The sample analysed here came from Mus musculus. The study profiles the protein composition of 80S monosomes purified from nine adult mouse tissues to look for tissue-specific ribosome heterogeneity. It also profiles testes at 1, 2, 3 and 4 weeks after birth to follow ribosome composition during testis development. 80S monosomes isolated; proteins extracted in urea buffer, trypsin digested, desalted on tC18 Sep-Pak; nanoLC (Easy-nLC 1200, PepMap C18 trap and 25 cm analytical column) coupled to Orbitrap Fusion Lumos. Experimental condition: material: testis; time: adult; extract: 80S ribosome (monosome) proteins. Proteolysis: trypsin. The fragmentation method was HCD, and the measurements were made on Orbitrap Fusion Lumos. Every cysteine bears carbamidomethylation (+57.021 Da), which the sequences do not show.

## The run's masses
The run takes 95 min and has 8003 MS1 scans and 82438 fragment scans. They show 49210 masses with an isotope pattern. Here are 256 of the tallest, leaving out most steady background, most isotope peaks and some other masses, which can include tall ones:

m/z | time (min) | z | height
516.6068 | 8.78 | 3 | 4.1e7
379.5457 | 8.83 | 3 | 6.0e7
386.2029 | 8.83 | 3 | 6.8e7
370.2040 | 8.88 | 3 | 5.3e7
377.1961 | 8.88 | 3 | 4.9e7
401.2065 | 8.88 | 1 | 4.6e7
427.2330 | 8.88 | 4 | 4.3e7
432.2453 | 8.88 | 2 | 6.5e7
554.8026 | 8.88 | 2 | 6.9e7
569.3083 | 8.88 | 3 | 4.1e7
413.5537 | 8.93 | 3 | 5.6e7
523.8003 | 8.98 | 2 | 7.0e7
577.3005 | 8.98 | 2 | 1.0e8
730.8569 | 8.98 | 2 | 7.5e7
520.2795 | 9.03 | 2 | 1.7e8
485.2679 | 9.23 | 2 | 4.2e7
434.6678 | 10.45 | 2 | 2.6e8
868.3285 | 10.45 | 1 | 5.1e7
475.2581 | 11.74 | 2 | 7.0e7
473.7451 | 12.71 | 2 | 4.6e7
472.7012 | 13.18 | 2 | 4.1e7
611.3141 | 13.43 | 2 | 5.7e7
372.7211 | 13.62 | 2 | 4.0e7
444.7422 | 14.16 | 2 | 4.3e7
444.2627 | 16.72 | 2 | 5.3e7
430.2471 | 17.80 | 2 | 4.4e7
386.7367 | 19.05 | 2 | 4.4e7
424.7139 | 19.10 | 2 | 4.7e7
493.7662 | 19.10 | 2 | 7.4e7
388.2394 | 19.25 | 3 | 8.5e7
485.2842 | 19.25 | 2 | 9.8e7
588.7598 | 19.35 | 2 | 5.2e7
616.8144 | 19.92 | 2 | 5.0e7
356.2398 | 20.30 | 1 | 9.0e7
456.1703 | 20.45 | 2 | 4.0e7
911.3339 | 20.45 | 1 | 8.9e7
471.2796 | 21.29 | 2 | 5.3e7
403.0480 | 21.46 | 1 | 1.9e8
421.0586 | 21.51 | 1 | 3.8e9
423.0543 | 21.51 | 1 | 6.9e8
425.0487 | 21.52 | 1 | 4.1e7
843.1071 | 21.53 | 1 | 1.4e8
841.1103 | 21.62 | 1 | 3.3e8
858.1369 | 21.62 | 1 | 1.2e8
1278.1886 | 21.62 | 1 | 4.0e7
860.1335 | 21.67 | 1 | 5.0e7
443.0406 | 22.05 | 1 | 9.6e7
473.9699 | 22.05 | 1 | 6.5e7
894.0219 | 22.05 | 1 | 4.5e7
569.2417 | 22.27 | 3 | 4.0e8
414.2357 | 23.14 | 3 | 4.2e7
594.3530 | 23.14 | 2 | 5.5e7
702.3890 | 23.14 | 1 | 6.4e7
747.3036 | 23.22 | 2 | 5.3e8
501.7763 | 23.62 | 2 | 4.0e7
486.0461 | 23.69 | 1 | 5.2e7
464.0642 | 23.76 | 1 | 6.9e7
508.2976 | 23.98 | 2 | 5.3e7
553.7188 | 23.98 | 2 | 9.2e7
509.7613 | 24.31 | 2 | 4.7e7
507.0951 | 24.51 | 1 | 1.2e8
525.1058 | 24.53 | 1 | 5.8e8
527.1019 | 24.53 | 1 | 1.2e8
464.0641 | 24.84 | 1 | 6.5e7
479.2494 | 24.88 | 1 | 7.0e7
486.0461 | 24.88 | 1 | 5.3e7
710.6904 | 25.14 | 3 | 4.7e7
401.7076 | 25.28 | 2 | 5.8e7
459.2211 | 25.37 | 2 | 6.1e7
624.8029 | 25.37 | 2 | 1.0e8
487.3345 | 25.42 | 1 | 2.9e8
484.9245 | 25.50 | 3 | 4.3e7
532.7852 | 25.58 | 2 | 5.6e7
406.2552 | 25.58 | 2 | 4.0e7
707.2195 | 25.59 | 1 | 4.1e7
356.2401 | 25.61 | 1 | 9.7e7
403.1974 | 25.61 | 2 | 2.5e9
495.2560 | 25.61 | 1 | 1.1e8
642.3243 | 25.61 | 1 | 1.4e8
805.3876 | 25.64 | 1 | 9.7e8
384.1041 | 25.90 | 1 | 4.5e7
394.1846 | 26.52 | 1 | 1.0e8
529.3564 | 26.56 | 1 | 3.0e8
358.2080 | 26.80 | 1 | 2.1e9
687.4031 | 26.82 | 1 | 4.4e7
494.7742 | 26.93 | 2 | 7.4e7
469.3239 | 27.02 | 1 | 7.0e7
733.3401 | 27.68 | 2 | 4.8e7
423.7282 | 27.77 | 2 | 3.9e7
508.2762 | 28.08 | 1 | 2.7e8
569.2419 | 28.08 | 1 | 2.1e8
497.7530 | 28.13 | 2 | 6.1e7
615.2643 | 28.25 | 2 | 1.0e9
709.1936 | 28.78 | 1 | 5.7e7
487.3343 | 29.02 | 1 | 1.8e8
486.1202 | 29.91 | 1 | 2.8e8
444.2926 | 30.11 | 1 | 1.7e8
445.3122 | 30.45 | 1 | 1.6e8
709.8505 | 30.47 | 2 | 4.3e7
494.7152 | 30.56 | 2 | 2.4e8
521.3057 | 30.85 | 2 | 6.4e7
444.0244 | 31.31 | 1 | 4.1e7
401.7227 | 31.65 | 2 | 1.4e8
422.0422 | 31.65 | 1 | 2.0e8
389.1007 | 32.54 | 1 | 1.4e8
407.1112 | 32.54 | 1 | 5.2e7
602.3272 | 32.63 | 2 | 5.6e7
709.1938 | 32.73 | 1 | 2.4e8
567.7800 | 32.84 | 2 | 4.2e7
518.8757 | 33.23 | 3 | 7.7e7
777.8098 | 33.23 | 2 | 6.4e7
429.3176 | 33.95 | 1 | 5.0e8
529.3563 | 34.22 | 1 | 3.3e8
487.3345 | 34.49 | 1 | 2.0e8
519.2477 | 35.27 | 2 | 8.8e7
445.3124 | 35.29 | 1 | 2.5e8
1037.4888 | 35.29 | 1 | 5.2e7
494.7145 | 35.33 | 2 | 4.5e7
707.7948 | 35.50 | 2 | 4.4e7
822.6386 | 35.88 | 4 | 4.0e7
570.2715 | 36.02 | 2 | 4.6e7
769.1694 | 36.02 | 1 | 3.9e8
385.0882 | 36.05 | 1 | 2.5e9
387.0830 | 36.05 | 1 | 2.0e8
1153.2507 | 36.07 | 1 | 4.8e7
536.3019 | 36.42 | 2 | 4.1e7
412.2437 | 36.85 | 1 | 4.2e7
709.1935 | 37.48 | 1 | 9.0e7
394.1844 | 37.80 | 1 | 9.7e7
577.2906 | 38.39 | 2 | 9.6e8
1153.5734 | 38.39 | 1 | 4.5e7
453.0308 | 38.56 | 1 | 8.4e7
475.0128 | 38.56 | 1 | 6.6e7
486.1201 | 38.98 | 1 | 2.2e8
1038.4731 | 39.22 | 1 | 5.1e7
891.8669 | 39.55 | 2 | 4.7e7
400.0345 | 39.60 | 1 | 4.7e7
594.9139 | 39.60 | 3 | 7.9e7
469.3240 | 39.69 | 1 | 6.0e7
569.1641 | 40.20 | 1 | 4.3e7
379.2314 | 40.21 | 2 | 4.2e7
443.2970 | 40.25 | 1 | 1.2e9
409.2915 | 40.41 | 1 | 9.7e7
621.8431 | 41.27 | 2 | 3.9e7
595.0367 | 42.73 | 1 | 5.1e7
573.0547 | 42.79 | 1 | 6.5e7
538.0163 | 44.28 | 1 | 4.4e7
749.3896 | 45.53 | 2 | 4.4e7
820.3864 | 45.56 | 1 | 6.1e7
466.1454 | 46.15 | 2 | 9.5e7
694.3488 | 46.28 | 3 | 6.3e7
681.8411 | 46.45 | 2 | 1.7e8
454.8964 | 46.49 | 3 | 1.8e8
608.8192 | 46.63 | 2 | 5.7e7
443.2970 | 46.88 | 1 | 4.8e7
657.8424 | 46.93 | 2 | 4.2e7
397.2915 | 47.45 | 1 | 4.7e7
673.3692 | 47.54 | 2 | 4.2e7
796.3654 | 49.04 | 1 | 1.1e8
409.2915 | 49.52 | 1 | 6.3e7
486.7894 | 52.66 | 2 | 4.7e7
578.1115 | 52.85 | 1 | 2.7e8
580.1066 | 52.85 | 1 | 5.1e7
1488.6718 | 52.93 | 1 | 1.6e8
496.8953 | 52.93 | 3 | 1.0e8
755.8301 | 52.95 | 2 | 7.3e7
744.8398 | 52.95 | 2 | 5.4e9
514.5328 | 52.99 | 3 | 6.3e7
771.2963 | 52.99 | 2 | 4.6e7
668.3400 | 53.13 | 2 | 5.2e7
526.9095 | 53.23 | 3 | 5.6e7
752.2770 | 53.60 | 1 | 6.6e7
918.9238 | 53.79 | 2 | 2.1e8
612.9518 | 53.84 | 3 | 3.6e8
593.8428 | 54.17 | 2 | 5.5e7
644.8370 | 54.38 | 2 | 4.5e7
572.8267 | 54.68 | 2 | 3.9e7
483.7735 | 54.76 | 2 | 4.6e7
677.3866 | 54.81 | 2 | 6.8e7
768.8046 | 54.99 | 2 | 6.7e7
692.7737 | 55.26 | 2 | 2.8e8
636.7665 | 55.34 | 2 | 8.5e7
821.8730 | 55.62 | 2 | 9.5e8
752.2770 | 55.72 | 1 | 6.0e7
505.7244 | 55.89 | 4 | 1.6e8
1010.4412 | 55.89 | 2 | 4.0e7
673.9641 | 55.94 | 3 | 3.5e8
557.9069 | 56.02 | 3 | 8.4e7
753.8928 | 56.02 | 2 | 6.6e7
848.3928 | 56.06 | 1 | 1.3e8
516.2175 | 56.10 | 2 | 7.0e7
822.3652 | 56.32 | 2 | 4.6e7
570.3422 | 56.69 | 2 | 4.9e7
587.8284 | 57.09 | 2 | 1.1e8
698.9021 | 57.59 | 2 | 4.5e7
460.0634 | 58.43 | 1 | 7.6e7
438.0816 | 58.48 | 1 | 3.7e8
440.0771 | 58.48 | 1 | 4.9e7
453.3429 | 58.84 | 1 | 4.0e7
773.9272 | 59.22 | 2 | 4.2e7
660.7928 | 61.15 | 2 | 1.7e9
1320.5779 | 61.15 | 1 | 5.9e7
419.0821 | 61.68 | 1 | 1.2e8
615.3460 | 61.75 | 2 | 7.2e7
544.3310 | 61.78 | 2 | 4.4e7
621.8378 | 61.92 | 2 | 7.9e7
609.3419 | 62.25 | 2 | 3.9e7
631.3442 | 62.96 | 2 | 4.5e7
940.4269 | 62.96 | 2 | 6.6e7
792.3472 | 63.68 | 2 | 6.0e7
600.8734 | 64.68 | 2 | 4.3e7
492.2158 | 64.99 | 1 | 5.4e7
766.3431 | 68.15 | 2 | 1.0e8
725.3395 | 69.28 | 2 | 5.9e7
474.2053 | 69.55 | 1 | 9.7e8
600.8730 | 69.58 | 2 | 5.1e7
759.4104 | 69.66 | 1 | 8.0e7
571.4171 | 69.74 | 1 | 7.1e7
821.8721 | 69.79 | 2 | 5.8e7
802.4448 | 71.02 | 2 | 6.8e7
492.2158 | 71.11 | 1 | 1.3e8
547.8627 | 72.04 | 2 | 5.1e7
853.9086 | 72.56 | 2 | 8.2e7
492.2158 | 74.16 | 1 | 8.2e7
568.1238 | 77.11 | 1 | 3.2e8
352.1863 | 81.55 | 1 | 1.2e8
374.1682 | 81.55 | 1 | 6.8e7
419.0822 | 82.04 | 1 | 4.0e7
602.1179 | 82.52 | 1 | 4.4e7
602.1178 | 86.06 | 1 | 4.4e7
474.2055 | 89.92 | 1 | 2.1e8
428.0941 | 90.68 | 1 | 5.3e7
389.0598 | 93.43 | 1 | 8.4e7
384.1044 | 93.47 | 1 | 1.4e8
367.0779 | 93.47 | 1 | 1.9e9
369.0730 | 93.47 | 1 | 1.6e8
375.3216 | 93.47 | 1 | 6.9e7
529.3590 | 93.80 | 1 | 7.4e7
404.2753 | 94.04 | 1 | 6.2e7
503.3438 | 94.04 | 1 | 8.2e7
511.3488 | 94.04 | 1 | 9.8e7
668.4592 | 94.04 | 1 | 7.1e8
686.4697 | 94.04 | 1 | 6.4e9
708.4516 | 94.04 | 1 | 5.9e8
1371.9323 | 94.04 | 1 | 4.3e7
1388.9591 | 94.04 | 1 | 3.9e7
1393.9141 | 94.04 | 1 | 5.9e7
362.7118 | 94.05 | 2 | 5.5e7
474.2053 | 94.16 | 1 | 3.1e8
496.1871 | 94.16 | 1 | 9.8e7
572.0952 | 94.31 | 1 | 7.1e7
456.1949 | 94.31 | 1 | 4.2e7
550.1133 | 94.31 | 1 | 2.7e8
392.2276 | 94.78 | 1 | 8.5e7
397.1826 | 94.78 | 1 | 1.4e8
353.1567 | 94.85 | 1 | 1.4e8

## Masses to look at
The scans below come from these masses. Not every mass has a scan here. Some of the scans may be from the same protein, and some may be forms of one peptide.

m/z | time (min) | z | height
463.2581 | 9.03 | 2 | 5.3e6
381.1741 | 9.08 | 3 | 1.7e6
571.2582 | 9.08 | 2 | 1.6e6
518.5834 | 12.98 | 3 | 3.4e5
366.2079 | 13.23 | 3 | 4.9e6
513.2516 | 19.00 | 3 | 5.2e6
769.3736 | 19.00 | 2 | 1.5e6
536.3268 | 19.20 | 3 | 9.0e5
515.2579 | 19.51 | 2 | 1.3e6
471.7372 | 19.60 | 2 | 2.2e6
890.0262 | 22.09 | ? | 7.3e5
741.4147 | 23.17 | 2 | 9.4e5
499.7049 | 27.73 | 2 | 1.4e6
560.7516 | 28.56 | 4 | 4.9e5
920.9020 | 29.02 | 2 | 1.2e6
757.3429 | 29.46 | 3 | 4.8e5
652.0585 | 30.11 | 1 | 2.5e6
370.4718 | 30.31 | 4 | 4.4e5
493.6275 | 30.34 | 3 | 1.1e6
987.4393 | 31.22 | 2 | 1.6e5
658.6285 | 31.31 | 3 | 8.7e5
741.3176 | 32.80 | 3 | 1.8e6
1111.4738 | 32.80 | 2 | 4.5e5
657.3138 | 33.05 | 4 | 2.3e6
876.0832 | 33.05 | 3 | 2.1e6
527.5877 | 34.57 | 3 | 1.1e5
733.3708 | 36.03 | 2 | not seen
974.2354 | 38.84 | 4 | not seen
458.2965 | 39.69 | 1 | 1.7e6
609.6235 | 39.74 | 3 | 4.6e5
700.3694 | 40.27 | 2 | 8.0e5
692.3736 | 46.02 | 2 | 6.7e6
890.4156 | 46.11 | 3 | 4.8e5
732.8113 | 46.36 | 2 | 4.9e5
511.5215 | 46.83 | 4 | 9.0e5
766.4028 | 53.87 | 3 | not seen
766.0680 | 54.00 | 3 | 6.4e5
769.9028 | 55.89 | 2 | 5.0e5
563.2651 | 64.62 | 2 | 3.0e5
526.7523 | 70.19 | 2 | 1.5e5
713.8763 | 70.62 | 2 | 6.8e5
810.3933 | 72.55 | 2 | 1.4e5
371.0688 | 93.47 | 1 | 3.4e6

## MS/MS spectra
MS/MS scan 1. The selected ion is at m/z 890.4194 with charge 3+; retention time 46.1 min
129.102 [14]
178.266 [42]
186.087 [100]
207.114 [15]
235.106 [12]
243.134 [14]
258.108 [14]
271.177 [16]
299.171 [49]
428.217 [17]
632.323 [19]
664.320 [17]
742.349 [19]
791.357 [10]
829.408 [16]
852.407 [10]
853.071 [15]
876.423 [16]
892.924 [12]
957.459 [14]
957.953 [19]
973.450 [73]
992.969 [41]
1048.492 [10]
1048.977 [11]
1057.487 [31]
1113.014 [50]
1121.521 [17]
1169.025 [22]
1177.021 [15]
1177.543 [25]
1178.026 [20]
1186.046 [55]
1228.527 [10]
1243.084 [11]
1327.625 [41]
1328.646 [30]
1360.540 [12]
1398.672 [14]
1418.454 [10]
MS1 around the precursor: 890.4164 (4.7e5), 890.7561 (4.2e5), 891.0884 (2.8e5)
Putative IDs:
- (+43.01)-AALEQEAEEEKAPEKPEDVQEEK (medium)
Assigned peaks: 129.102 is y1-H2O, 186.087 is b2, 243.134 is internal LE, 258.108 is internal EQ, 271.177 is a3, 299.171 is b3, 428.217 is b4, 632.323 is y5, 664.320 is y11++, 852.407 is y22+++, 892.924 is y15++, 957.459 is y16++, 957.953 is y16++ 13C, 973.450 is y8, 992.969 is y17++, 1048.492 is y18-H2O++, 1048.977 is y18-NH3++, 1057.487 is y18++, 1113.014 is y19-NH3++, 1121.521 is y19++, 1177.021 is y20-H2O++, 1177.543 is y20-NH3++, 1186.046 is y20++, 1327.625 is y11, 1398.672 is y12

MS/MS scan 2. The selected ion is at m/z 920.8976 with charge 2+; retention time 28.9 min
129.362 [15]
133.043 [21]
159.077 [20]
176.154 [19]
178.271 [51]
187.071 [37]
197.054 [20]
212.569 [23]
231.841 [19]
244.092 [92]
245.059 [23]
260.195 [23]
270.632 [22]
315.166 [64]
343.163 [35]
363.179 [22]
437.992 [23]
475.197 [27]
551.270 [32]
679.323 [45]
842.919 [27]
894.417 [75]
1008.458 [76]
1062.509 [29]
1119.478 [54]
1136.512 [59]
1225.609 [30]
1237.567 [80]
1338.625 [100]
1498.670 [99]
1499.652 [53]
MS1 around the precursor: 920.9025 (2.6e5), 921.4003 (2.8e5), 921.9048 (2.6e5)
Putative IDs:
- GEGVCTTQNSQQCMLK (high)
Assigned peaks: 133.043 is C(cam) immonium, 159.077 is a2, 187.071 is b2, 244.092 is b3, 260.195 is y2, 315.166 is a4, 343.163 is b4, 551.270 is y4, 679.323 is y5, 894.417 is y7, 1008.458 is y8, 1119.478 is y9-NH3, 1136.512 is y9, 1237.567 is y10, 1338.625 is y11, 1498.670 is y12

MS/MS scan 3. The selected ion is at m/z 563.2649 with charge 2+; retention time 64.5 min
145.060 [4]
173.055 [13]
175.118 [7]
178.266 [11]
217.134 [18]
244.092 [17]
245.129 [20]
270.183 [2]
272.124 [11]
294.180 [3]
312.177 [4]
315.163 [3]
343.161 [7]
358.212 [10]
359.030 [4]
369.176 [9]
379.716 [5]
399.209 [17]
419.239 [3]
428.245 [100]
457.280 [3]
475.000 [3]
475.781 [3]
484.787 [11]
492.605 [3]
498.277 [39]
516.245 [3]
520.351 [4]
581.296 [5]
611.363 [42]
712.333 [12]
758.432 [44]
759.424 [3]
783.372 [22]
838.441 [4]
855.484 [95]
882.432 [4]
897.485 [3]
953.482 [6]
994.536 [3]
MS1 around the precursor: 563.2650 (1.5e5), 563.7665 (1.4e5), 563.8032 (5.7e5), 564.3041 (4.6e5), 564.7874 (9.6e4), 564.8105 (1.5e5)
Putative IDs:
- (+43.01)-EAVAMESFAK (fairly high)
Assigned peaks: 145.060 is a1, 173.055 is b1, 244.092 is b2, 315.163 is a3, 343.161 is b3, 581.296 is y5, 712.333 is y6, 783.372 is y7, 882.432 is y8, 953.482 is y9

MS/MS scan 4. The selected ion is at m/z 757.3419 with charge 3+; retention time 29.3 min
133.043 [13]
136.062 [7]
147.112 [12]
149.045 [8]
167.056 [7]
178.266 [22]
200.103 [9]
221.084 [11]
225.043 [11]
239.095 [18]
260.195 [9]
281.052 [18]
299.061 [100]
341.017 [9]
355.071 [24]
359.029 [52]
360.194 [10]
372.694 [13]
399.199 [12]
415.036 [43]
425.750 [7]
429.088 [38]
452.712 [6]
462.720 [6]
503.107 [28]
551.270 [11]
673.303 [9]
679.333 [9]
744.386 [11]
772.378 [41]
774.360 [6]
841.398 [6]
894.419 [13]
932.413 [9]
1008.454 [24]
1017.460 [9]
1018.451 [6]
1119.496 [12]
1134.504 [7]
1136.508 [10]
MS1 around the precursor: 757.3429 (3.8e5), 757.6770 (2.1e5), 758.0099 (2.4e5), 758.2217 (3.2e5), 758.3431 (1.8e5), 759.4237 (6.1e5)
Relative to scan 2, this peptide measures about 429.22 Da heavier. Shared peaks include that scan's y2, y4, y5, y7, y8 and y9. Shifted by that mass: that scan's b3 to 673.303 (b6 here), b4 to 772.378 (b7 here).
Putative IDs:
- CLRGEGVCTTQNSQQCMLK (high)
Assigned peaks: 133.043 is a1, 147.112 is y1, 260.195 is y2, 551.270 is y4, 673.303 is b6, 679.333 is y5, 744.386 is a7, 772.378 is b7, 894.419 is y7, 932.413 is b8, 1008.454 is y8, 1119.496 is y9-NH3, 1134.504 is b10, 1136.508 is y9

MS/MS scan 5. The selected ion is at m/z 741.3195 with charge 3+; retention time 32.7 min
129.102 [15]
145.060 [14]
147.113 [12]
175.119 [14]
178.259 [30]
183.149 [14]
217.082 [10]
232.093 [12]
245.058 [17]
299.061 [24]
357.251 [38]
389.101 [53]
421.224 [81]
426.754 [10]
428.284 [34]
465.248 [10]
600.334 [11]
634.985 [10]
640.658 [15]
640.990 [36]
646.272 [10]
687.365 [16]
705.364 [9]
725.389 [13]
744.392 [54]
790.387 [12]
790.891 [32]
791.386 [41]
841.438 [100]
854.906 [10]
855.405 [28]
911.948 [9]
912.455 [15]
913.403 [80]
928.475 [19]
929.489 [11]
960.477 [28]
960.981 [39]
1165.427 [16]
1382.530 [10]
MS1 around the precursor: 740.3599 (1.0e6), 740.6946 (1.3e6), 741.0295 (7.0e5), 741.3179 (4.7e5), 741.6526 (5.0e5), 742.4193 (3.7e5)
Putative IDs:
- SGSEDEMKDADESPGSGDAPLK (high)
Assigned peaks: 129.102 is y1-H2O, 145.060 is b2, 147.113 is y1, 217.082 is internal SE, 232.093 is b3, 357.251 is y3, 421.224 is y9++, 428.284 is y4, 600.334 is y6, 687.365 is y7, 744.392 is y8, 841.438 is y9, 928.475 is y10, 1165.427 is b11

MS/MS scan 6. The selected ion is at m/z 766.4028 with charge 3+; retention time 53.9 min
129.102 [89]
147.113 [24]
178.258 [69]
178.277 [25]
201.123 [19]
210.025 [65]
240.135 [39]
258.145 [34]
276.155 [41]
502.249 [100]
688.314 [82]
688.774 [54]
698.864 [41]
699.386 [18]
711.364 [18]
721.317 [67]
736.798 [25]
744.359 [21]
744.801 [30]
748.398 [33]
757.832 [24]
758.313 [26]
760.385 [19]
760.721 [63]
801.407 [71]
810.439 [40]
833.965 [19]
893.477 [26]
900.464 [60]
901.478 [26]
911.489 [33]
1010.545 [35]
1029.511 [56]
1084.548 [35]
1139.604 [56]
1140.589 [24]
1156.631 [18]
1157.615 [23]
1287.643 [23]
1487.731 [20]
Putative IDs:
- KPGEAEVVTVEKEVIGEPEEK as its M+1 isotope (high)
Assigned peaks: 129.102 is y1-H2O, 147.113 is y1, 201.123 is internal VT, 258.145 is y2-H2O, 276.155 is y2, 502.249 is y4, 688.314 is y6, 698.864 is b13++, 711.364 is b7, 748.398 is b14++, 760.385 is p-NH3+++, 760.721 is p-NH3+++ 13C, 801.407 is y7, 810.439 is b8, 833.965 is y15-H2O++, 893.477 is b9-H2O, 900.464 is y8, 911.489 is b9, 1010.545 is b10, 1029.511 is y9, 1084.548 is y20++, 1139.604 is b11, 1140.589 is y10-NH3, 1157.615 is y10

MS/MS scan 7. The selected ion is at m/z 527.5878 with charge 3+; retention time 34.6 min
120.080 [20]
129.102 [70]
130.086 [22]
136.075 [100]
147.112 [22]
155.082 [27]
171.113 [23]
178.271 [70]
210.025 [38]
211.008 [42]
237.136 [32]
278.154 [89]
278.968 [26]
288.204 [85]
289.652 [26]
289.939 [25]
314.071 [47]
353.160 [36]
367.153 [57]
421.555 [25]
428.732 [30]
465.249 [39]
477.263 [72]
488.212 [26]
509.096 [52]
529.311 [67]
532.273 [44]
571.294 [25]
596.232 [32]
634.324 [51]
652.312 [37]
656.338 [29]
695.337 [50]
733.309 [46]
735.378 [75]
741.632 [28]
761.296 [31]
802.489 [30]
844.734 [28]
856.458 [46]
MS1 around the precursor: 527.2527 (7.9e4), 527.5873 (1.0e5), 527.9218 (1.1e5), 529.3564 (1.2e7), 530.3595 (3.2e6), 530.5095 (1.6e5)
Putative IDs:
- (+43.01)-AAHSEGHITAGLDMK (very low)
Assigned peaks: 129.102 is y1-H2O, 130.086 is y1-NH3, 147.112 is y1, 278.154 is y2, 367.153 is b7++, 596.232 is b6, 634.324 is y6, 652.312 is b13++, 733.309 is b7, 735.378 is y7

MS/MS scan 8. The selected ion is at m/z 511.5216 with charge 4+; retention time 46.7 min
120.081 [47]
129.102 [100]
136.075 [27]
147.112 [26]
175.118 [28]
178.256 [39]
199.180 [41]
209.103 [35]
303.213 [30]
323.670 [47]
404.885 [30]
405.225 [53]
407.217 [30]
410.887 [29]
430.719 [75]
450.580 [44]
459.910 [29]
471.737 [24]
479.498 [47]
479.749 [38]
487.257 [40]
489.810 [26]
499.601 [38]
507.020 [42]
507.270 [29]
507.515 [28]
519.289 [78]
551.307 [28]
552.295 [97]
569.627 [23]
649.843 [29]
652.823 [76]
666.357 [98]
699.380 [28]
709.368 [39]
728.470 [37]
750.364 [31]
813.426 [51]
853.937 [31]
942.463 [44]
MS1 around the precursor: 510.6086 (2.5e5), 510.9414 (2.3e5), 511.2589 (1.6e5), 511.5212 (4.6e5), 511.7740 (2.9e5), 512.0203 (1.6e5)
Putative IDs:
- HAKPPDVDLKEFFTDRK (high)
Assigned peaks: 120.081 is F immonium, 129.102 is y1-H2O, 147.112 is y1, 209.103 is b2, 303.213 is y2, 323.670 is b6++, 407.217 is y6++, 410.887 is b11+++, 430.719 is b8++, 459.910 is b12+++, 471.737 is y7++, 487.257 is b9++, 507.020 is p-H2O++++, 507.270 is p-NH3++++, 519.289 is y4, 551.307 is b10++, 569.627 is y14+++, 649.843 is y10++, 666.357 is y5, 699.380 is y11++, 813.426 is y6, 853.937 is y14++, 942.463 is y7

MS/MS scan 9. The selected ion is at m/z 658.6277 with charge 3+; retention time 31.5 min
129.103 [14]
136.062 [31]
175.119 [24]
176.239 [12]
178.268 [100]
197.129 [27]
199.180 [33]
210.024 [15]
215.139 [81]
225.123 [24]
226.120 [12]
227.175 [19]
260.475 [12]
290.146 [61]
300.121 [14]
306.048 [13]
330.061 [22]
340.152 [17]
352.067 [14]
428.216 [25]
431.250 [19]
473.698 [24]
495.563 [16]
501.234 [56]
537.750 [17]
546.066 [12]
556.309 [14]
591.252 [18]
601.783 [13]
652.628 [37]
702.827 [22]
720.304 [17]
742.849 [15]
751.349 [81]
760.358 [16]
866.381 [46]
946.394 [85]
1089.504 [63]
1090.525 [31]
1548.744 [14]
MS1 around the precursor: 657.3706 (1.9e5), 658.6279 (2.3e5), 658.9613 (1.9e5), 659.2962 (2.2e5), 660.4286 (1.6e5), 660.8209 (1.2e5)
Putative IDs:
- EIDDPSDKKPEEWDDR (high)
Assigned peaks: 175.119 is y1, 215.139 is a2, 225.123 is b2-H2O, 290.146 is y2, 300.121 is internal DPS, 340.152 is b3-H2O, 428.216 is internal PSDK, 473.698 is y7++, 537.750 is y8++, 556.309 is internal PSDKK, 591.252 is y4, 601.783 is y9++, 652.628 is p-H2O+++, 702.827 is y11++, 720.304 is y5, 742.849 is y12-NH3++, 751.349 is y12++, 866.381 is y14++, 946.394 is y7

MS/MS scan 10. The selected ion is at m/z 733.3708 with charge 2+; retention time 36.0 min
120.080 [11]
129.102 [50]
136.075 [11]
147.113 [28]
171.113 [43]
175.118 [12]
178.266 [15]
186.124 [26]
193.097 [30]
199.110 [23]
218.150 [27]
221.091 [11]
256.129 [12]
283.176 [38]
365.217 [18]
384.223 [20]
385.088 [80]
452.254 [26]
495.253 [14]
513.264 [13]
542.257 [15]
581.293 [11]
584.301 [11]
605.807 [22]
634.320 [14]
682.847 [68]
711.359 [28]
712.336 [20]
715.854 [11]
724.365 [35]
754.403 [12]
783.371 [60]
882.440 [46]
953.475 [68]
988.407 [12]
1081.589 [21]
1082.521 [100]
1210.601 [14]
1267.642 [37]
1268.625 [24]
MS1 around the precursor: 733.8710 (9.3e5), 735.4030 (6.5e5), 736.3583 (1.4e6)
Compared with scan 3, this peptide measures about 340.21 Da heavier. Recurring here: that scan's y5, y6, y7, y8 and y9. Moved by the same mass: that scan's b1 to 513.264 (b5 here), b2 to 584.301 (b6 here).
Putative IDs:
- TPGKEAVAMESFAK (high)
Assigned peaks: 120.080 is F immonium, 129.102 is y1-H2O, 147.113 is y1, 171.113 is a2, 186.124 is internal GK, 199.110 is b2, 218.150 is y2, 256.129 is b3, 283.176 is internal PGK, 365.217 is y3, 384.223 is b4, 452.254 is y4, 495.253 is b5-H2O, 513.264 is b5, 542.257 is b11-H2O++, 581.293 is y5, 584.301 is b6, 605.807 is y11++, 634.320 is y12++, 682.847 is y13++, 712.336 is y6, 724.365 is p-H2O++, 754.403 is b8, 783.371 is y7, 882.440 is y8, 953.475 is y9, 1082.521 is y10, 1210.601 is y11, 1267.642 is y12

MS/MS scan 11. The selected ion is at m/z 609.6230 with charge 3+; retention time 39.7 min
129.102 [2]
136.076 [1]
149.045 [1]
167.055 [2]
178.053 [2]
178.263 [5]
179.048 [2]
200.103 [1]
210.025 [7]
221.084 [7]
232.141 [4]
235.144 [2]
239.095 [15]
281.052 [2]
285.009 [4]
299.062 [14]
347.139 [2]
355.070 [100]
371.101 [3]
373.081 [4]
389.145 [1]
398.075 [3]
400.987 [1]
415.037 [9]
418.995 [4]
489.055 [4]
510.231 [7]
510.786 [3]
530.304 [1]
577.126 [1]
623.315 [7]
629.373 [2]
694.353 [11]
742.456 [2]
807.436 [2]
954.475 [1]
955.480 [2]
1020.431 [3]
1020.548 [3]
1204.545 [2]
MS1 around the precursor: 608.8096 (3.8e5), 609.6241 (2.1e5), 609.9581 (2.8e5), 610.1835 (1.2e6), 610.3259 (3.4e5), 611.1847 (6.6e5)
Putative IDs:
- AKKDDMDSEIAIYDGR (fairly high)
Assigned peaks: 136.076 is Y immonium, 232.141 is y2, 510.231 is y4, 623.315 is y5, 694.353 is y6, 807.436 is y7, 1020.431 is b9, 1204.545 is b11

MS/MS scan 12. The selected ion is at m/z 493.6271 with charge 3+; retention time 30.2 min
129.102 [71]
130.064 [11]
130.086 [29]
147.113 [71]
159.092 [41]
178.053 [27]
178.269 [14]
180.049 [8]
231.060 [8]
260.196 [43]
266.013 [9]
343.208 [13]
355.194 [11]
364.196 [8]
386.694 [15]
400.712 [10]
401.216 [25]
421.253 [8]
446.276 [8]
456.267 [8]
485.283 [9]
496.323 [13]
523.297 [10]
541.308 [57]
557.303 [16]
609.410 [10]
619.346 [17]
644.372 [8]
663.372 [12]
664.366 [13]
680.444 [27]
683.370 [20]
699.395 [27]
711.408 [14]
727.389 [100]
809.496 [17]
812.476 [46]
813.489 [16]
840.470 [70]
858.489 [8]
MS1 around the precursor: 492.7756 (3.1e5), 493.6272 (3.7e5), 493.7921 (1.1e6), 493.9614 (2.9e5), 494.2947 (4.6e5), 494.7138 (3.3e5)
Putative IDs:
- LKGSGNLEAIHVIK (high)
Assigned peaks: 129.102 is y1-H2O, 130.086 is y1-NH3, 147.113 is y1, 260.196 is y2, 421.253 is internal AIHV, 496.323 is y4, 557.303 is b6, 609.410 is y5, 619.346 is y12++, 680.444 is y6

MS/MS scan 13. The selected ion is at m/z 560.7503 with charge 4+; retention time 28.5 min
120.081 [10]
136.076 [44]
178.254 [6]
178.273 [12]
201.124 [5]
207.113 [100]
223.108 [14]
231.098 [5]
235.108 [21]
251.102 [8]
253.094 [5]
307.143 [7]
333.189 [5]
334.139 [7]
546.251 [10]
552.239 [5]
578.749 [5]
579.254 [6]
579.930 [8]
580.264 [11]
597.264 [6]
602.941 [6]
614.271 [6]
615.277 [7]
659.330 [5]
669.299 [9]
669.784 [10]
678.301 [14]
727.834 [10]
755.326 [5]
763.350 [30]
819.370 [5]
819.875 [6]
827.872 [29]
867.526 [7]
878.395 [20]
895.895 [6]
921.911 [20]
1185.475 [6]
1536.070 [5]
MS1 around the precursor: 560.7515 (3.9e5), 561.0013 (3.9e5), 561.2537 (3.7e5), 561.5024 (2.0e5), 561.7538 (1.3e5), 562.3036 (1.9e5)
Putative IDs:
- SFYSTEAVQAHMNDKSHCK (high)
Assigned peaks: 120.081 is F immonium, 136.076 is Y immonium, 207.113 is a2, 223.108 is internal YS-CO, 231.098 is internal TE, 235.108 is b2, 251.102 is internal YS, 307.143 is y2, 578.749 is y9++, 579.254 is y9++ 13C, 614.271 is y10++, 659.330 is y5, 669.299 is y17+++, 669.784 is y11-NH3++, 678.301 is y11++, 727.834 is y12++, 763.350 is y13++, 819.370 is y14-NH3++, 819.875 is y14-NH3++ 13C, 827.872 is y14++, 878.395 is y15++, 921.911 is y16++

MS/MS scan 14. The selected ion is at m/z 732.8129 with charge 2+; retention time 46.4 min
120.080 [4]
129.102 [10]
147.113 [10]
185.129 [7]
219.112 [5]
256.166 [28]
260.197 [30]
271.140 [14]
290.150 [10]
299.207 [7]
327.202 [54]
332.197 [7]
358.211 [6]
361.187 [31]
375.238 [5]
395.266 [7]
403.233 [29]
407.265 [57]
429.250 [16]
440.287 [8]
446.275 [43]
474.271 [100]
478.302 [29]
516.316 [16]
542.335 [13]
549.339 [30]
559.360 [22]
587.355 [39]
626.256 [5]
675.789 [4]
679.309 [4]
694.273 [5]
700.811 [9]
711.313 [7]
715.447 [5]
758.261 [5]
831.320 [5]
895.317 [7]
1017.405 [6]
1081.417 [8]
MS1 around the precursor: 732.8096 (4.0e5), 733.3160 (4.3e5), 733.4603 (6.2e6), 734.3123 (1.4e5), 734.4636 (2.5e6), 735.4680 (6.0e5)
Putative IDs:
- (+43.01)-AVGIWHCGSCM(+15.99)K (low)
Assigned peaks: 129.102 is y1-H2O, 147.113 is y1, 271.140 is b3, 626.256 is y10++, 675.789 is y11++, 700.811 is p-CH4SO++, 758.261 is y6, 831.320 is y7-CH4SO, 895.317 is y7, 1017.405 is y8-CH4SO

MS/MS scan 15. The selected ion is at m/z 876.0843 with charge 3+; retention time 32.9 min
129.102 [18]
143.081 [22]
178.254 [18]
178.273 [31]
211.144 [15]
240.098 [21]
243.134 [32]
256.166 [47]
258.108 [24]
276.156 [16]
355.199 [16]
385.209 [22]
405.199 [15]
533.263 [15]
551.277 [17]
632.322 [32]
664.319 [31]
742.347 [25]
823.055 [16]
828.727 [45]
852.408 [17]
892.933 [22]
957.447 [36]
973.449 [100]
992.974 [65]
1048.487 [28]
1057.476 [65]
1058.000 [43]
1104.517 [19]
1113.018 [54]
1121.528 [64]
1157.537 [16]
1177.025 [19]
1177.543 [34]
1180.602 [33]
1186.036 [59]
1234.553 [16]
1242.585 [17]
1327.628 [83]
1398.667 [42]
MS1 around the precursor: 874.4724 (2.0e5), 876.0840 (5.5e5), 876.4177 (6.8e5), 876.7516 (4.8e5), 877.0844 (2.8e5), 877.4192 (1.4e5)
Putative IDs:
- AALEQEAEEEKAPEKPEDVQEEK (high)
Assigned peaks: 129.102 is y1-H2O, 143.081 is b2, 240.098 is internal EQ-H2O, 243.134 is internal LE, 256.166 is b3, 258.108 is internal EQ, 276.156 is y2, 355.199 is internal PEK, 385.209 is b4, 405.199 is y3, 533.263 is y4, 551.277 is y9++, 632.322 is y5, 664.319 is y11++, 828.727 is y21+++, 852.408 is y22+++, 892.933 is y15++, 957.447 is y16++, 973.449 is y8, 992.974 is y17++, 1048.487 is y18-H2O++, 1057.476 is y18++, 1113.018 is y19-NH3++, 1121.528 is y19++, 1177.025 is y20-H2O++, 1177.543 is y20-NH3++, 1186.036 is y20++, 1242.585 is y21++, 1327.628 is y11, 1398.667 is y12

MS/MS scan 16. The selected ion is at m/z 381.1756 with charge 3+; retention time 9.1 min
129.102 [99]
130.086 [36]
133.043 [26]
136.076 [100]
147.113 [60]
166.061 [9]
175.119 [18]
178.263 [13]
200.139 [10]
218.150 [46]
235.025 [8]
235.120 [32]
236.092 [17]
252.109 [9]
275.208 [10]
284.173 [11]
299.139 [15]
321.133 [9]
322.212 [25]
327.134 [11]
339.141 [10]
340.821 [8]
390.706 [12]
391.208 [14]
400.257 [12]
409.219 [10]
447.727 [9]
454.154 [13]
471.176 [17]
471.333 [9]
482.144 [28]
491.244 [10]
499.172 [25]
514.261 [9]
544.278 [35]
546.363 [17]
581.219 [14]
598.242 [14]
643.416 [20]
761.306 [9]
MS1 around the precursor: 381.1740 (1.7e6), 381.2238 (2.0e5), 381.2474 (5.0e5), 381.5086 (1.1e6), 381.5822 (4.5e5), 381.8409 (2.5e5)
Putative IDs:
- CSNHVYYAK (high)
Assigned peaks: 129.102 is y1-H2O, 130.086 is y1-NH3, 133.043 is a1, 136.076 is Y immonium, 147.113 is y1, 200.139 is y2-H2O, 218.150 is y2, 252.109 is internal NH, 299.139 is internal YY-CO, 321.133 is internal SNH-H2O, 327.134 is internal YY, 339.141 is internal SNH, 390.706 is y6++, 447.727 is y7++, 471.176 is a4, 482.144 is b4-NH3, 491.244 is y8++, 499.172 is b4, 544.278 is y4, 581.219 is b5-NH3, 598.242 is b5, 761.306 is b6

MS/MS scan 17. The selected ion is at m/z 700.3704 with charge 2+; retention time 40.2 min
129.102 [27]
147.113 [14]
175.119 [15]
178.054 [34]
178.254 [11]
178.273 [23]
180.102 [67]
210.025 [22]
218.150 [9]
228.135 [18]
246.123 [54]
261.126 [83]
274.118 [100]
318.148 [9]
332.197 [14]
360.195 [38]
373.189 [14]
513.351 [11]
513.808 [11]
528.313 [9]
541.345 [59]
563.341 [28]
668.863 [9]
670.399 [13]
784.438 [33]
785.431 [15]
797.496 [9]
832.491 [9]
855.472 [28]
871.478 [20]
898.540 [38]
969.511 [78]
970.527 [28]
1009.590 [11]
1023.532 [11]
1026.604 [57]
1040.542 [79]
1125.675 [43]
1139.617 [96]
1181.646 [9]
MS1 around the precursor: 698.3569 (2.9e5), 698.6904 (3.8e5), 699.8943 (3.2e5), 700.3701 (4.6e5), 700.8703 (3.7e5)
Putative IDs:
- IM(+15.99)VANANEPGVLR (high)
Assigned peaks: 175.119 is y1, 261.126 is b2, 318.148 is internal M(+15.99)VA, 332.197 is a3, 360.195 is b3, 541.345 is y5, 784.438 is y7, 855.472 is y8, 969.511 is y9, 1023.532 is y10-NH3, 1040.542 is y10, 1139.617 is y11

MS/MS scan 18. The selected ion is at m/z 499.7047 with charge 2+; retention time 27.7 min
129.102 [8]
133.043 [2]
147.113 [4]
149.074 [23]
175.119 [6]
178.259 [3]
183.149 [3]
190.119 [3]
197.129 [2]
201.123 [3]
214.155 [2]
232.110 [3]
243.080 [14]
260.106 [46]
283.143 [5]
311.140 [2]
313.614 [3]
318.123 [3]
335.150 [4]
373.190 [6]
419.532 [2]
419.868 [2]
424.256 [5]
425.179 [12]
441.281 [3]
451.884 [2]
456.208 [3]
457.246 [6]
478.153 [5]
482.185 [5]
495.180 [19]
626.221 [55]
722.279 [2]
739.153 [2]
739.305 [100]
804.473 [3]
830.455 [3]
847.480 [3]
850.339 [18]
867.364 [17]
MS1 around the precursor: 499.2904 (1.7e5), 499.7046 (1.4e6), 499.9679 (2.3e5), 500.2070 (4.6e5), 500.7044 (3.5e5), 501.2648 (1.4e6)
Putative IDs:
- MQIMCCR (high)
Assigned peaks: 133.043 is C(cam) immonium, 175.119 is y1, 232.110 is a2, 243.080 is b2-NH3, 260.106 is b2, 313.614 is y4++, 318.123 is y2-NH3, 335.150 is y2, 373.190 is b3, 478.153 is y3-NH3, 495.180 is y3, 626.221 is y4, 722.279 is y5-NH3, 739.305 is y5, 850.339 is y6-NH3, 867.364 is y6

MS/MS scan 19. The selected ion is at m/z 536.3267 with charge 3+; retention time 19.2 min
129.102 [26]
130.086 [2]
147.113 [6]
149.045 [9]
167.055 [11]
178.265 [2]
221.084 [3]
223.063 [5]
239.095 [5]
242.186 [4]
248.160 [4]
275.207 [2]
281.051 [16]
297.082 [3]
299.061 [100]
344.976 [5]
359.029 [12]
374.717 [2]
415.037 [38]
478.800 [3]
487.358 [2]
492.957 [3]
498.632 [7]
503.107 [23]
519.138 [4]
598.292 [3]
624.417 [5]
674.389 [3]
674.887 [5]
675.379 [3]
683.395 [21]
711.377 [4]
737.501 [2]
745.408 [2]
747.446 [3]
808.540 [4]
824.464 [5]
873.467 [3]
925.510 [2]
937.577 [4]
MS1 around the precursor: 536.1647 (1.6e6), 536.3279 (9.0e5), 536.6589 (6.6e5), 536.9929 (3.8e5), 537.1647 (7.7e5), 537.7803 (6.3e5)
Relative to scan 12, this peptide measures about 128.10 Da heavier. Shared peaks include that scan's y1. Shifted by that mass, divided by the ion's charge: that scan's y4 to 624.417 (y5 here), y5 to 737.501 (y6 here), y6 to 808.540 (y7 here), y12++ to 683.395 (y13++ here).
Putative IDs:
- LKGSGNLEAIHVIKK (high)
Assigned peaks: 129.102 is y1-H2O, 130.086 is y1-NH3, 147.113 is y1, 242.186 is b2, 275.207 is y2, 487.358 is y4, 498.632 is y14+++, 624.417 is y5, 674.389 is y13-H2O++, 674.887 is y13-NH3++, 683.395 is y13++, 737.501 is y6, 747.446 is y14++, 808.540 is y7, 937.577 is y8

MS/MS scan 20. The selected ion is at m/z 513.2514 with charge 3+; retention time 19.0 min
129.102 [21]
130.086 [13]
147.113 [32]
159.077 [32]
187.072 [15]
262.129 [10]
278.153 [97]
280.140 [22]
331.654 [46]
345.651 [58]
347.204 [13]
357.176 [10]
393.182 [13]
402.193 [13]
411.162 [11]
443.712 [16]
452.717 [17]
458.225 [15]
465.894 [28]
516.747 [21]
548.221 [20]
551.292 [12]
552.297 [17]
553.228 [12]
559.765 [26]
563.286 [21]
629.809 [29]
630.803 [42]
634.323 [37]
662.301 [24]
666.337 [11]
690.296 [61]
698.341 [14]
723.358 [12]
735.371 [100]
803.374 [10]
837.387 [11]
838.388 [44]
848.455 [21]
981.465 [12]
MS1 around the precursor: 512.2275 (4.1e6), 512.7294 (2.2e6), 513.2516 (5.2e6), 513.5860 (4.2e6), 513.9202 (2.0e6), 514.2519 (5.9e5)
Putative IDs:
- AAHSEGHITAGLDMK (high)
Assigned peaks: 129.102 is y1-H2O, 130.086 is y1-NH3, 147.113 is y1, 159.077 is internal EG-CO, 187.072 is internal EG, 262.129 is b3-H2O, 278.153 is y2, 280.140 is b3, 345.651 is b7++, 357.176 is internal AGLD, 393.182 is y3, 402.193 is b8++, 411.162 is internal HSEG, 443.712 is b9-H2O++, 452.717 is b9++, 465.894 is y13+++, 516.747 is b11++, 563.286 is y5, 629.809 is y12++, 630.803 is b13++, 634.323 is y6, 662.301 is a7, 690.296 is b7, 698.341 is y13++, 735.371 is y7, 803.374 is b8, 848.455 is y8

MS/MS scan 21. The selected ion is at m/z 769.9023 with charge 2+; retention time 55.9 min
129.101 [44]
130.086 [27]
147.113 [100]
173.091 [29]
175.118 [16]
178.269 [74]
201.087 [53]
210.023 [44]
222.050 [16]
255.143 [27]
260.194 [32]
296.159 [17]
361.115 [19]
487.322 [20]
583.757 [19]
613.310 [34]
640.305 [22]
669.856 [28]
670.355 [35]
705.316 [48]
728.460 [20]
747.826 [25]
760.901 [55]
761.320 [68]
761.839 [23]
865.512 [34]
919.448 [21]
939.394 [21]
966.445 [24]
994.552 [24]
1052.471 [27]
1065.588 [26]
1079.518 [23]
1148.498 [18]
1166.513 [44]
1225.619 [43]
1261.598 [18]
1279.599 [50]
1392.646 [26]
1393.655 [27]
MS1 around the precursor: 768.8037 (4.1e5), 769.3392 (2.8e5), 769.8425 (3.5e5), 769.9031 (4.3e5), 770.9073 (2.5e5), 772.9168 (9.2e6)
Putative IDs: no reliable match

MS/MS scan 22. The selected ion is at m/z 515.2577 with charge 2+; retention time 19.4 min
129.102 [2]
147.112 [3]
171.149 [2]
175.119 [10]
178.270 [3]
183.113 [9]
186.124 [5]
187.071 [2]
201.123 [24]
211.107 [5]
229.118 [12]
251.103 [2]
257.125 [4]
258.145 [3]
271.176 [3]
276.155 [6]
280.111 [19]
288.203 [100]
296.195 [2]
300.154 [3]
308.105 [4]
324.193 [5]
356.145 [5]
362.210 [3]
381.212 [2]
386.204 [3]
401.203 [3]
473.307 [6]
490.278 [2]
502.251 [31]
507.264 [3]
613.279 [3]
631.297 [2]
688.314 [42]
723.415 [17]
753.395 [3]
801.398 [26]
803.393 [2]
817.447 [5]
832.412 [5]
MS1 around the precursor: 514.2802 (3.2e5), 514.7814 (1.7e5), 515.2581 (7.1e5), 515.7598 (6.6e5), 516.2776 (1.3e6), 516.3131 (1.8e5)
Putative IDs:
- EVIGEPEEK (high)
Assigned peaks: 129.102 is y1-H2O, 147.112 is y1, 187.071 is internal GE, 201.123 is a2, 211.107 is b2-H2O, 229.118 is b2, 258.145 is y2-H2O, 276.155 is y2, 300.154 is internal IGE, 324.193 is b3-H2O, 356.145 is internal EPE, 381.212 is b4-H2O, 401.203 is y7++, 502.251 is y4, 613.279 is y5-H2O, 631.297 is y5, 688.314 is y6, 801.398 is y7

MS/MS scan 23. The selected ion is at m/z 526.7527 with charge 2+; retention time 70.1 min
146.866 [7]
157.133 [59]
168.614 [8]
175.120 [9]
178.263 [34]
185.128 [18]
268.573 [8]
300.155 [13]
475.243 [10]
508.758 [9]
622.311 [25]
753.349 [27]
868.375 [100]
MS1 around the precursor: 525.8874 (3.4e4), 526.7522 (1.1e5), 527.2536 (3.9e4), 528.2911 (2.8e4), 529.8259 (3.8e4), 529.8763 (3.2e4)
Putative IDs:
- ALDMFNWR (high)
Assigned peaks: 157.133 is a2, 175.120 is y1, 185.128 is b2, 300.155 is b3, 475.243 is y3, 622.311 is y4, 753.349 is y5, 868.375 is y6

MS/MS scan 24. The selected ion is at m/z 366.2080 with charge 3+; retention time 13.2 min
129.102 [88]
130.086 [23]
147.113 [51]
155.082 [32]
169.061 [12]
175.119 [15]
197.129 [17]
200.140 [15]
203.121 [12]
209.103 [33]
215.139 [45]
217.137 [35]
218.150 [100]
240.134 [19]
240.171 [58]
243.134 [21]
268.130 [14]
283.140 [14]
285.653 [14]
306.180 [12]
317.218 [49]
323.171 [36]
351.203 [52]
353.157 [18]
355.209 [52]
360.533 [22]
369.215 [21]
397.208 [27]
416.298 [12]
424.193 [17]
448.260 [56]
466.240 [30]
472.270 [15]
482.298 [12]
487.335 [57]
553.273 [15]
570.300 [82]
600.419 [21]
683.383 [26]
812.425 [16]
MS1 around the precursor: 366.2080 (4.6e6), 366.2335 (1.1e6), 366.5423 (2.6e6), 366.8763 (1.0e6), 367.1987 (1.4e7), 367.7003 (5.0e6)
Putative IDs:
- (+43.01)-KIEISQHAK (medium)
- K(+43.01)IEISQHAK (very low)
Assigned peaks, taking the likeliest candidate: 129.102 is y1-H2O, 130.086 is y1-NH3, 147.113 is y1, 200.140 is y2-H2O, 218.150 is y2, 285.653 is y5++, 353.157 is internal SQH, 355.209 is y3, 360.533 is p-NH3+++, 397.208 is b3-NH3, 424.193 is internal SQHA, 466.240 is y4-NH3, 553.273 is y5-NH3, 570.300 is y5, 683.383 is y6, 812.425 is y7

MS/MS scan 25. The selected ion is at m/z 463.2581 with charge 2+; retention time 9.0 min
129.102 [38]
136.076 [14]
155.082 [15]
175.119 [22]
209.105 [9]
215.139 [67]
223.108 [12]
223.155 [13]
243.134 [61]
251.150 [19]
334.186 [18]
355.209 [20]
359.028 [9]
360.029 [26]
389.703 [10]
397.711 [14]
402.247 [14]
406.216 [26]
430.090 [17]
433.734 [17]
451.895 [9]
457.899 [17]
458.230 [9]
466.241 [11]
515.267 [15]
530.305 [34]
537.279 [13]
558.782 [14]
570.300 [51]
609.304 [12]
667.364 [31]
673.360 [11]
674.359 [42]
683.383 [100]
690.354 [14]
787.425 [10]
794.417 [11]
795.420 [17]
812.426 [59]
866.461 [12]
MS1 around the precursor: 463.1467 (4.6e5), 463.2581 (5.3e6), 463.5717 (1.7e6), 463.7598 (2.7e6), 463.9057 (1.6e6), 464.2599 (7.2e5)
Putative IDs:
- IEISQHAK (high)
Assigned peaks: 129.102 is y1-H2O, 209.105 is internal HA, 215.139 is a2, 243.134 is b2, 355.209 is y3, 397.711 is y7-H2O++, 466.241 is y4-NH3, 570.300 is y5, 683.383 is y6, 690.354 is b6-H2O, 794.417 is y7-H2O, 812.426 is y7

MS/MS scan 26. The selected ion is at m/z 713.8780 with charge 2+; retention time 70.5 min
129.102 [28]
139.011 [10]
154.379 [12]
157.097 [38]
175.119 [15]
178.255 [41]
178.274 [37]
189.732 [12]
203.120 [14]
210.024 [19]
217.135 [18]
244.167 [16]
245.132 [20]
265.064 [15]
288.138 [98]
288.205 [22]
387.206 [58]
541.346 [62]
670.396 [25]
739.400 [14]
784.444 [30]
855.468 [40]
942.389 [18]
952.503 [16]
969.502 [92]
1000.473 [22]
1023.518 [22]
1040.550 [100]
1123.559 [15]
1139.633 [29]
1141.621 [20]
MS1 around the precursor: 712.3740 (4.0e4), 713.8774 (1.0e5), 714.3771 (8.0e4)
Against scan 17, the neutral mass is about 27.02 Da heavier. Shared peaks include scan 17's y1, y5, y8 and y10. Shifted by that mass: that scan's b2 to 288.138, b3 to 387.206.
Putative IDs:
- (+43.01)-IMVANANEPGVLR (fairly high)
Assigned peaks: 129.102 is a1, 157.097 is b1, 175.119 is y1, 288.138 is b2, 288.205 is y2, 387.206 is b3, 541.346 is y5, 670.396 is y6, 855.468 is y8, 1023.518 is y10-NH3, 1040.550 is y10

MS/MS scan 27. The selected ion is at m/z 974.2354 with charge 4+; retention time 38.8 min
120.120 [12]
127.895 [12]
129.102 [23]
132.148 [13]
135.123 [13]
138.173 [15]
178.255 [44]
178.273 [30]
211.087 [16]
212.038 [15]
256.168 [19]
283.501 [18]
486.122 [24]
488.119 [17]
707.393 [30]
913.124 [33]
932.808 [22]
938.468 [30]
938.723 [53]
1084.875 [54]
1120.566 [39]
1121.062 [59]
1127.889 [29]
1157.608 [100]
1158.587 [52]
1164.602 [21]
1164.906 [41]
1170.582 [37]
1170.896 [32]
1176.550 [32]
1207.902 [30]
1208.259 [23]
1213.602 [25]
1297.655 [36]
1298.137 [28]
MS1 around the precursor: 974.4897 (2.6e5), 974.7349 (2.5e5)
Putative IDs:
- AALEQEAEEEKAPEKPEDVQEEKKPGEAEVVTVEK as its M+1 isotope (low)
Assigned peaks: 129.102 is y1-H2O, 256.168 is b3, 707.393 is y13++, 938.468 is y33++++, 938.723 is y33++++ 13C, 1120.566 is y20++, 1121.062 is y20++ 13C, 1157.608 is y11, 1297.655 is y23++

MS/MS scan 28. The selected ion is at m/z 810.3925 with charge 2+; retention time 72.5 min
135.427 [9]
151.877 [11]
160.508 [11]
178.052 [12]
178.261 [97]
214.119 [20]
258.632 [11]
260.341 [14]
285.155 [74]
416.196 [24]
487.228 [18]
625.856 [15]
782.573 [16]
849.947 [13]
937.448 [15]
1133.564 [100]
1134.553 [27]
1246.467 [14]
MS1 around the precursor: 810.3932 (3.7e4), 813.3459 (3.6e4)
Putative IDs:
- (+43.01)-VAAMAPVTAEGFQER (low)
Assigned peaks: 214.119 is b2, 285.155 is b3, 416.196 is b4, 487.228 is b5, 937.448 is y8, 1133.564 is y10

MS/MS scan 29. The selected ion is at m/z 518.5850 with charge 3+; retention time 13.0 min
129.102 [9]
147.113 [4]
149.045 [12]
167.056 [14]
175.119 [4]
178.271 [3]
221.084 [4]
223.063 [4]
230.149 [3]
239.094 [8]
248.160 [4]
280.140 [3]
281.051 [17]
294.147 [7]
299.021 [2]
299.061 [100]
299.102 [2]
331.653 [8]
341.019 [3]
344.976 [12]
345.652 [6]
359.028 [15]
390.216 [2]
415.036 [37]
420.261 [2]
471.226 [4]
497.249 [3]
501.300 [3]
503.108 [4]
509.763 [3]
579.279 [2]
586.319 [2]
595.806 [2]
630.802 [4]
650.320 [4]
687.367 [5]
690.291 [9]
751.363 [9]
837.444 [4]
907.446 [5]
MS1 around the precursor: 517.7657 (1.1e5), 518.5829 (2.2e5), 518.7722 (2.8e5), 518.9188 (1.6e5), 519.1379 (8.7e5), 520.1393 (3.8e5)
Compared with scan 20, the neutral mass is about 16.00 Da heavier. Shared peaks include scan 20's b3, b7, b7++, b13++ and y1. Shifted by that mass, divided by the ion's charge: scan 20's y2 to 294.147, y5 to 579.279, y6 to 650.320, y7 to 751.363, y13+++ to 471.226.
Putative IDs:
- AAHSEGHITAGLDM(+15.99)K (fairly high)
Assigned peaks: 129.102 is y1-H2O, 147.113 is y1, 230.149 is y2-CH4SO, 280.140 is b3, 294.147 is y2, 345.652 is b7++, 471.226 is y13+++, 497.249 is p-CH4SO+++, 579.279 is y5, 586.319 is y6-CH4SO, 630.802 is b13++, 650.320 is y6, 687.367 is y7-CH4SO, 690.291 is b7, 751.363 is y7

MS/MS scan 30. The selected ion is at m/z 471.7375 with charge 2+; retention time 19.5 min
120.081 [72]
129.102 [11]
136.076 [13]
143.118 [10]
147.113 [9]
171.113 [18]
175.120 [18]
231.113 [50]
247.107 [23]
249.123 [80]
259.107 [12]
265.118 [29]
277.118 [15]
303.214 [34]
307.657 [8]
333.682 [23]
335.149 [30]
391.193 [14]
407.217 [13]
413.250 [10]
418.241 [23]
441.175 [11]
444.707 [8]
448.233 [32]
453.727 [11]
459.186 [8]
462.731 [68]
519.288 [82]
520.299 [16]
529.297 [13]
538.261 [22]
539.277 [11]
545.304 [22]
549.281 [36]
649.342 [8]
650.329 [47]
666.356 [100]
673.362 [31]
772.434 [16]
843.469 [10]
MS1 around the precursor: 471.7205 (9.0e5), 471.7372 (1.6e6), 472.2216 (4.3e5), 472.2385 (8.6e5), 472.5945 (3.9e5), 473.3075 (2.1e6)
Compared with scan 8, this peptide measures about 1100.60 Da lighter. The peaks in common include that scan's y1, y2, y4, y5 and y6++.
Putative IDs:
- EFFTDRK (high)
Assigned peaks: 120.081 is F immonium, 129.102 is y1-H2O, 147.113 is y1, 249.123 is a2, 259.107 is b2-H2O, 277.118 is b2, 303.214 is y2, 333.682 is y5++, 407.217 is y6++, 418.241 is y3, 462.731 is p-H2O++, 519.288 is y4, 666.356 is y5

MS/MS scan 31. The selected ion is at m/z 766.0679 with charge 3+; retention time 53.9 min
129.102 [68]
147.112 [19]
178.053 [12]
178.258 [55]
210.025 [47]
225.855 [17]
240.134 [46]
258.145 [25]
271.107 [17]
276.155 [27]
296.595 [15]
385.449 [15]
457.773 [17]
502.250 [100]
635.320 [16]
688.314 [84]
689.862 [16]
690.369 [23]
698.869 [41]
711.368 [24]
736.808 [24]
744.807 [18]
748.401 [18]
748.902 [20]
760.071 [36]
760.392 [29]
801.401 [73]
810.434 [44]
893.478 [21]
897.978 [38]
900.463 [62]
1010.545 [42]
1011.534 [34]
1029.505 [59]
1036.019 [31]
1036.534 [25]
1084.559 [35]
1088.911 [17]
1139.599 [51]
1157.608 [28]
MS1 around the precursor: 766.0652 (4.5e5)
Relative to scan 22, the neutral mass is about 1266.68 Da heavier. Shared peaks include that scan's y1, y2, y4, y6 and y7.
Putative IDs:
- KPGEAEVVTVEKEVIGEPEEK (high)
Assigned peaks: 129.102 is y1-H2O, 147.112 is y1, 258.145 is y2-H2O, 276.155 is y2, 502.250 is y4, 635.320 is y11-NH3++, 688.314 is y6, 689.862 is b13-H2O++, 690.369 is b13-H2O++ 13C, 698.869 is b13++, 711.368 is b7, 748.401 is b14++, 748.902 is b14++ 13C, 760.071 is p-H2O+++, 760.392 is p-NH3+++, 801.401 is y7, 810.434 is b8, 893.478 is b9-H2O, 897.978 is b17++, 900.463 is y8, 1010.545 is b10, 1029.505 is y9, 1036.019 is y19++, 1084.559 is y20++, 1139.599 is b11, 1157.608 is y10

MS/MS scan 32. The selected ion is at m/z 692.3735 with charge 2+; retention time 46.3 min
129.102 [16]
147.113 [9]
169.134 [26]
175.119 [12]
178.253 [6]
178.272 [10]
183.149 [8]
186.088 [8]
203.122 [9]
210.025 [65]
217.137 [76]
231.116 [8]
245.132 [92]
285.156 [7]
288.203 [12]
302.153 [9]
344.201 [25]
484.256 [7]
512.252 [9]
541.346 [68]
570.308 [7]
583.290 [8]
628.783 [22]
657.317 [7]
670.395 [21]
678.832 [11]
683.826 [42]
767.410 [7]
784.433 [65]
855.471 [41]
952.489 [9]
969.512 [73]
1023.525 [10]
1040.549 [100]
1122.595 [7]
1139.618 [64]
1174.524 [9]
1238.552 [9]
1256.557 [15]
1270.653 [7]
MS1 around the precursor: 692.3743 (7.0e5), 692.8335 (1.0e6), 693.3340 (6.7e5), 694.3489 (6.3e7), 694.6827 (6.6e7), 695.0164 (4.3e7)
Compared with scan 17, the neutral mass is about 15.99 Da lighter. Shared peaks include scan 17's y1, y5, y7, y8, y9, y10 and y11. Moved by the same mass: that scan's b2 to 245.132, b3 to 344.201.
Putative IDs:
- IMVANANEPGVLR (high)
Assigned peaks: 175.119 is y1, 186.088 is internal AN, 203.122 is internal MV-CO, 217.137 is a2, 231.116 is internal MV, 245.132 is b2, 285.156 is internal VAN, 288.203 is y2, 302.153 is internal MVA, 344.201 is b3, 512.252 is b5-NH3, 541.346 is y5, 570.308 is y11++, 583.290 is b6-NH3, 670.395 is y6, 767.410 is y7-NH3, 784.433 is y7, 855.471 is y8, 952.489 is y9-NH3, 969.512 is y9, 1023.525 is y10-NH3, 1040.549 is y10, 1122.595 is y11-NH3, 1139.618 is y11, 1270.653 is y12

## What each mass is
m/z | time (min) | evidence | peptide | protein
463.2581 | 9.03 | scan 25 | IEISQHAK | Rpl37a
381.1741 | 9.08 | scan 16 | CSNHVYYAK | Acrbp
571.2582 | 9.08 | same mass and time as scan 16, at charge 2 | CSNHVYYAK | Acrbp
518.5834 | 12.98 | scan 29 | AAHSEGHITAGLDM(+15.99)K | Cct2
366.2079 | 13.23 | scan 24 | (+43.01)-KIEISQHAK (site uncertain) | Rpl37a
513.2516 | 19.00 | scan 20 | AAHSEGHITAGLDMK | Cct2
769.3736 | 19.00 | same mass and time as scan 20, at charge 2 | AAHSEGHITAGLDMK | Cct2
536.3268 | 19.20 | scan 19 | LKGSGNLEAIHVIKK | Cct2
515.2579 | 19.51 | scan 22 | EVIGEPEEK | Clgn
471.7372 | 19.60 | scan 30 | EFFTDRK | Clgn
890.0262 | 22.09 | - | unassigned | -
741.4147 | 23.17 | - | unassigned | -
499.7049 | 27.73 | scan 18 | MQIMCCR | Acrv1
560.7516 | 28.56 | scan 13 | SFYSTEAVQAHMNDKSHCK | Znf622
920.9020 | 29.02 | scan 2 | GEGVCTTQNSQQCMLK | Acrv1
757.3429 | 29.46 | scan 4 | CLRGEGVCTTQNSQQCMLK | Acrv1
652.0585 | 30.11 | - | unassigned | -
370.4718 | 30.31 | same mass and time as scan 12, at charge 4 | LKGSGNLEAIHVIK | Cct2
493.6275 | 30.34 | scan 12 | LKGSGNLEAIHVIK | Cct2
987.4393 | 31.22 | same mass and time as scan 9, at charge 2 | EIDDPSDKKPEEWDDR | Clgn
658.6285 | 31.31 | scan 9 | EIDDPSDKKPEEWDDR | Clgn
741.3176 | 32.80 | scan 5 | SGSEDEMKDADESPGSGDAPLK | Clgn
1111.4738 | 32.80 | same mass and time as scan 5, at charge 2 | SGSEDEMKDADESPGSGDAPLK | Clgn
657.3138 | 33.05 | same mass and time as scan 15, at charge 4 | AALEQEAEEEKAPEKPEDVQEEK | Clgn
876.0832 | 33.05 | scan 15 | AALEQEAEEEKAPEKPEDVQEEK | Clgn
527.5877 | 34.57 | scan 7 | (+43.01)-AAHSEGHITAGLDMK (only a guess) | Cct2, if the peptide is right
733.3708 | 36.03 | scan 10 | TPGKEAVAMESFAK | Cct2
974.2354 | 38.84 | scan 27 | AALEQEAEEEKAPEKPEDVQEEKKPGEAEVVTVEK as its M+1 isotope (uncertain) | Clgn, if the peptide is right
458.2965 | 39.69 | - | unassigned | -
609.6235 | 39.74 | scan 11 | AKKDDMDSEIAIYDGR | Clgn
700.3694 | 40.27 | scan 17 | IM(+15.99)VANANEPGVLR | Clgn
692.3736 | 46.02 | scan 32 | IMVANANEPGVLR | Clgn
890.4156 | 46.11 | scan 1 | (+43.01)-AALEQEAEEEKAPEKPEDVQEEK (uncertain) | Clgn, if the peptide is right
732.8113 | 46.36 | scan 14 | (+43.01)-AVGIWHCGSCM(+15.99)K (only a guess) | Rpl37a, if the peptide is right
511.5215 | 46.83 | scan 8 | HAKPPDVDLKEFFTDRK | Clgn
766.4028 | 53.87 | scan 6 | KPGEAEVVTVEKEVIGEPEEK as its M+1 isotope | Clgn
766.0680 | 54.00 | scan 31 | KPGEAEVVTVEKEVIGEPEEK | Clgn
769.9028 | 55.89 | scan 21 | unassigned | -
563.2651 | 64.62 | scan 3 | (+43.01)-EAVAMESFAK | Cct2
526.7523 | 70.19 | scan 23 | ALDMFNWR | Ift140
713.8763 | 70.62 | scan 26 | (+43.01)-IMVANANEPGVLR | Clgn
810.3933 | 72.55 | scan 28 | (+43.01)-VAAMAPVTAEGFQER (only a guess) | Znf622, if the peptide is right
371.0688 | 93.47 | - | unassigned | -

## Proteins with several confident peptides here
- Scans 2, 4 and 18: 3 peptides of Acrosomal protein SP-10 (Acrv1, P50289). These scans cover residues 198-216 and 247-253 of its 261 residues.
- Scans 3, 10, 12, 19, 20 and 29: 5 peptides of T-complex protein 1 subunit beta (Cct2, P80314). These scans cover residues 190-204, 428-441 and 467-481 of its 535 residues. Scan 7 may belong here too.
- Scans 5, 6, 8, 9, 11, 15, 17, 22, 26, 30, 31 and 32: 9 peptides of Calmegin (Clgn, P52194). These scans cover residues 79-94, 209-225, 266-281, 448-460, 517-560 and 580-601 of its 611 residues. Scans 1 and 27 may belong here too.
- Scans 24 and 25: 2 peptides of Large ribosomal subunit protein eL43 (Rpl37a, P61514). These scans cover residues 28-36 of its 92 residues. Scan 14 may belong here too.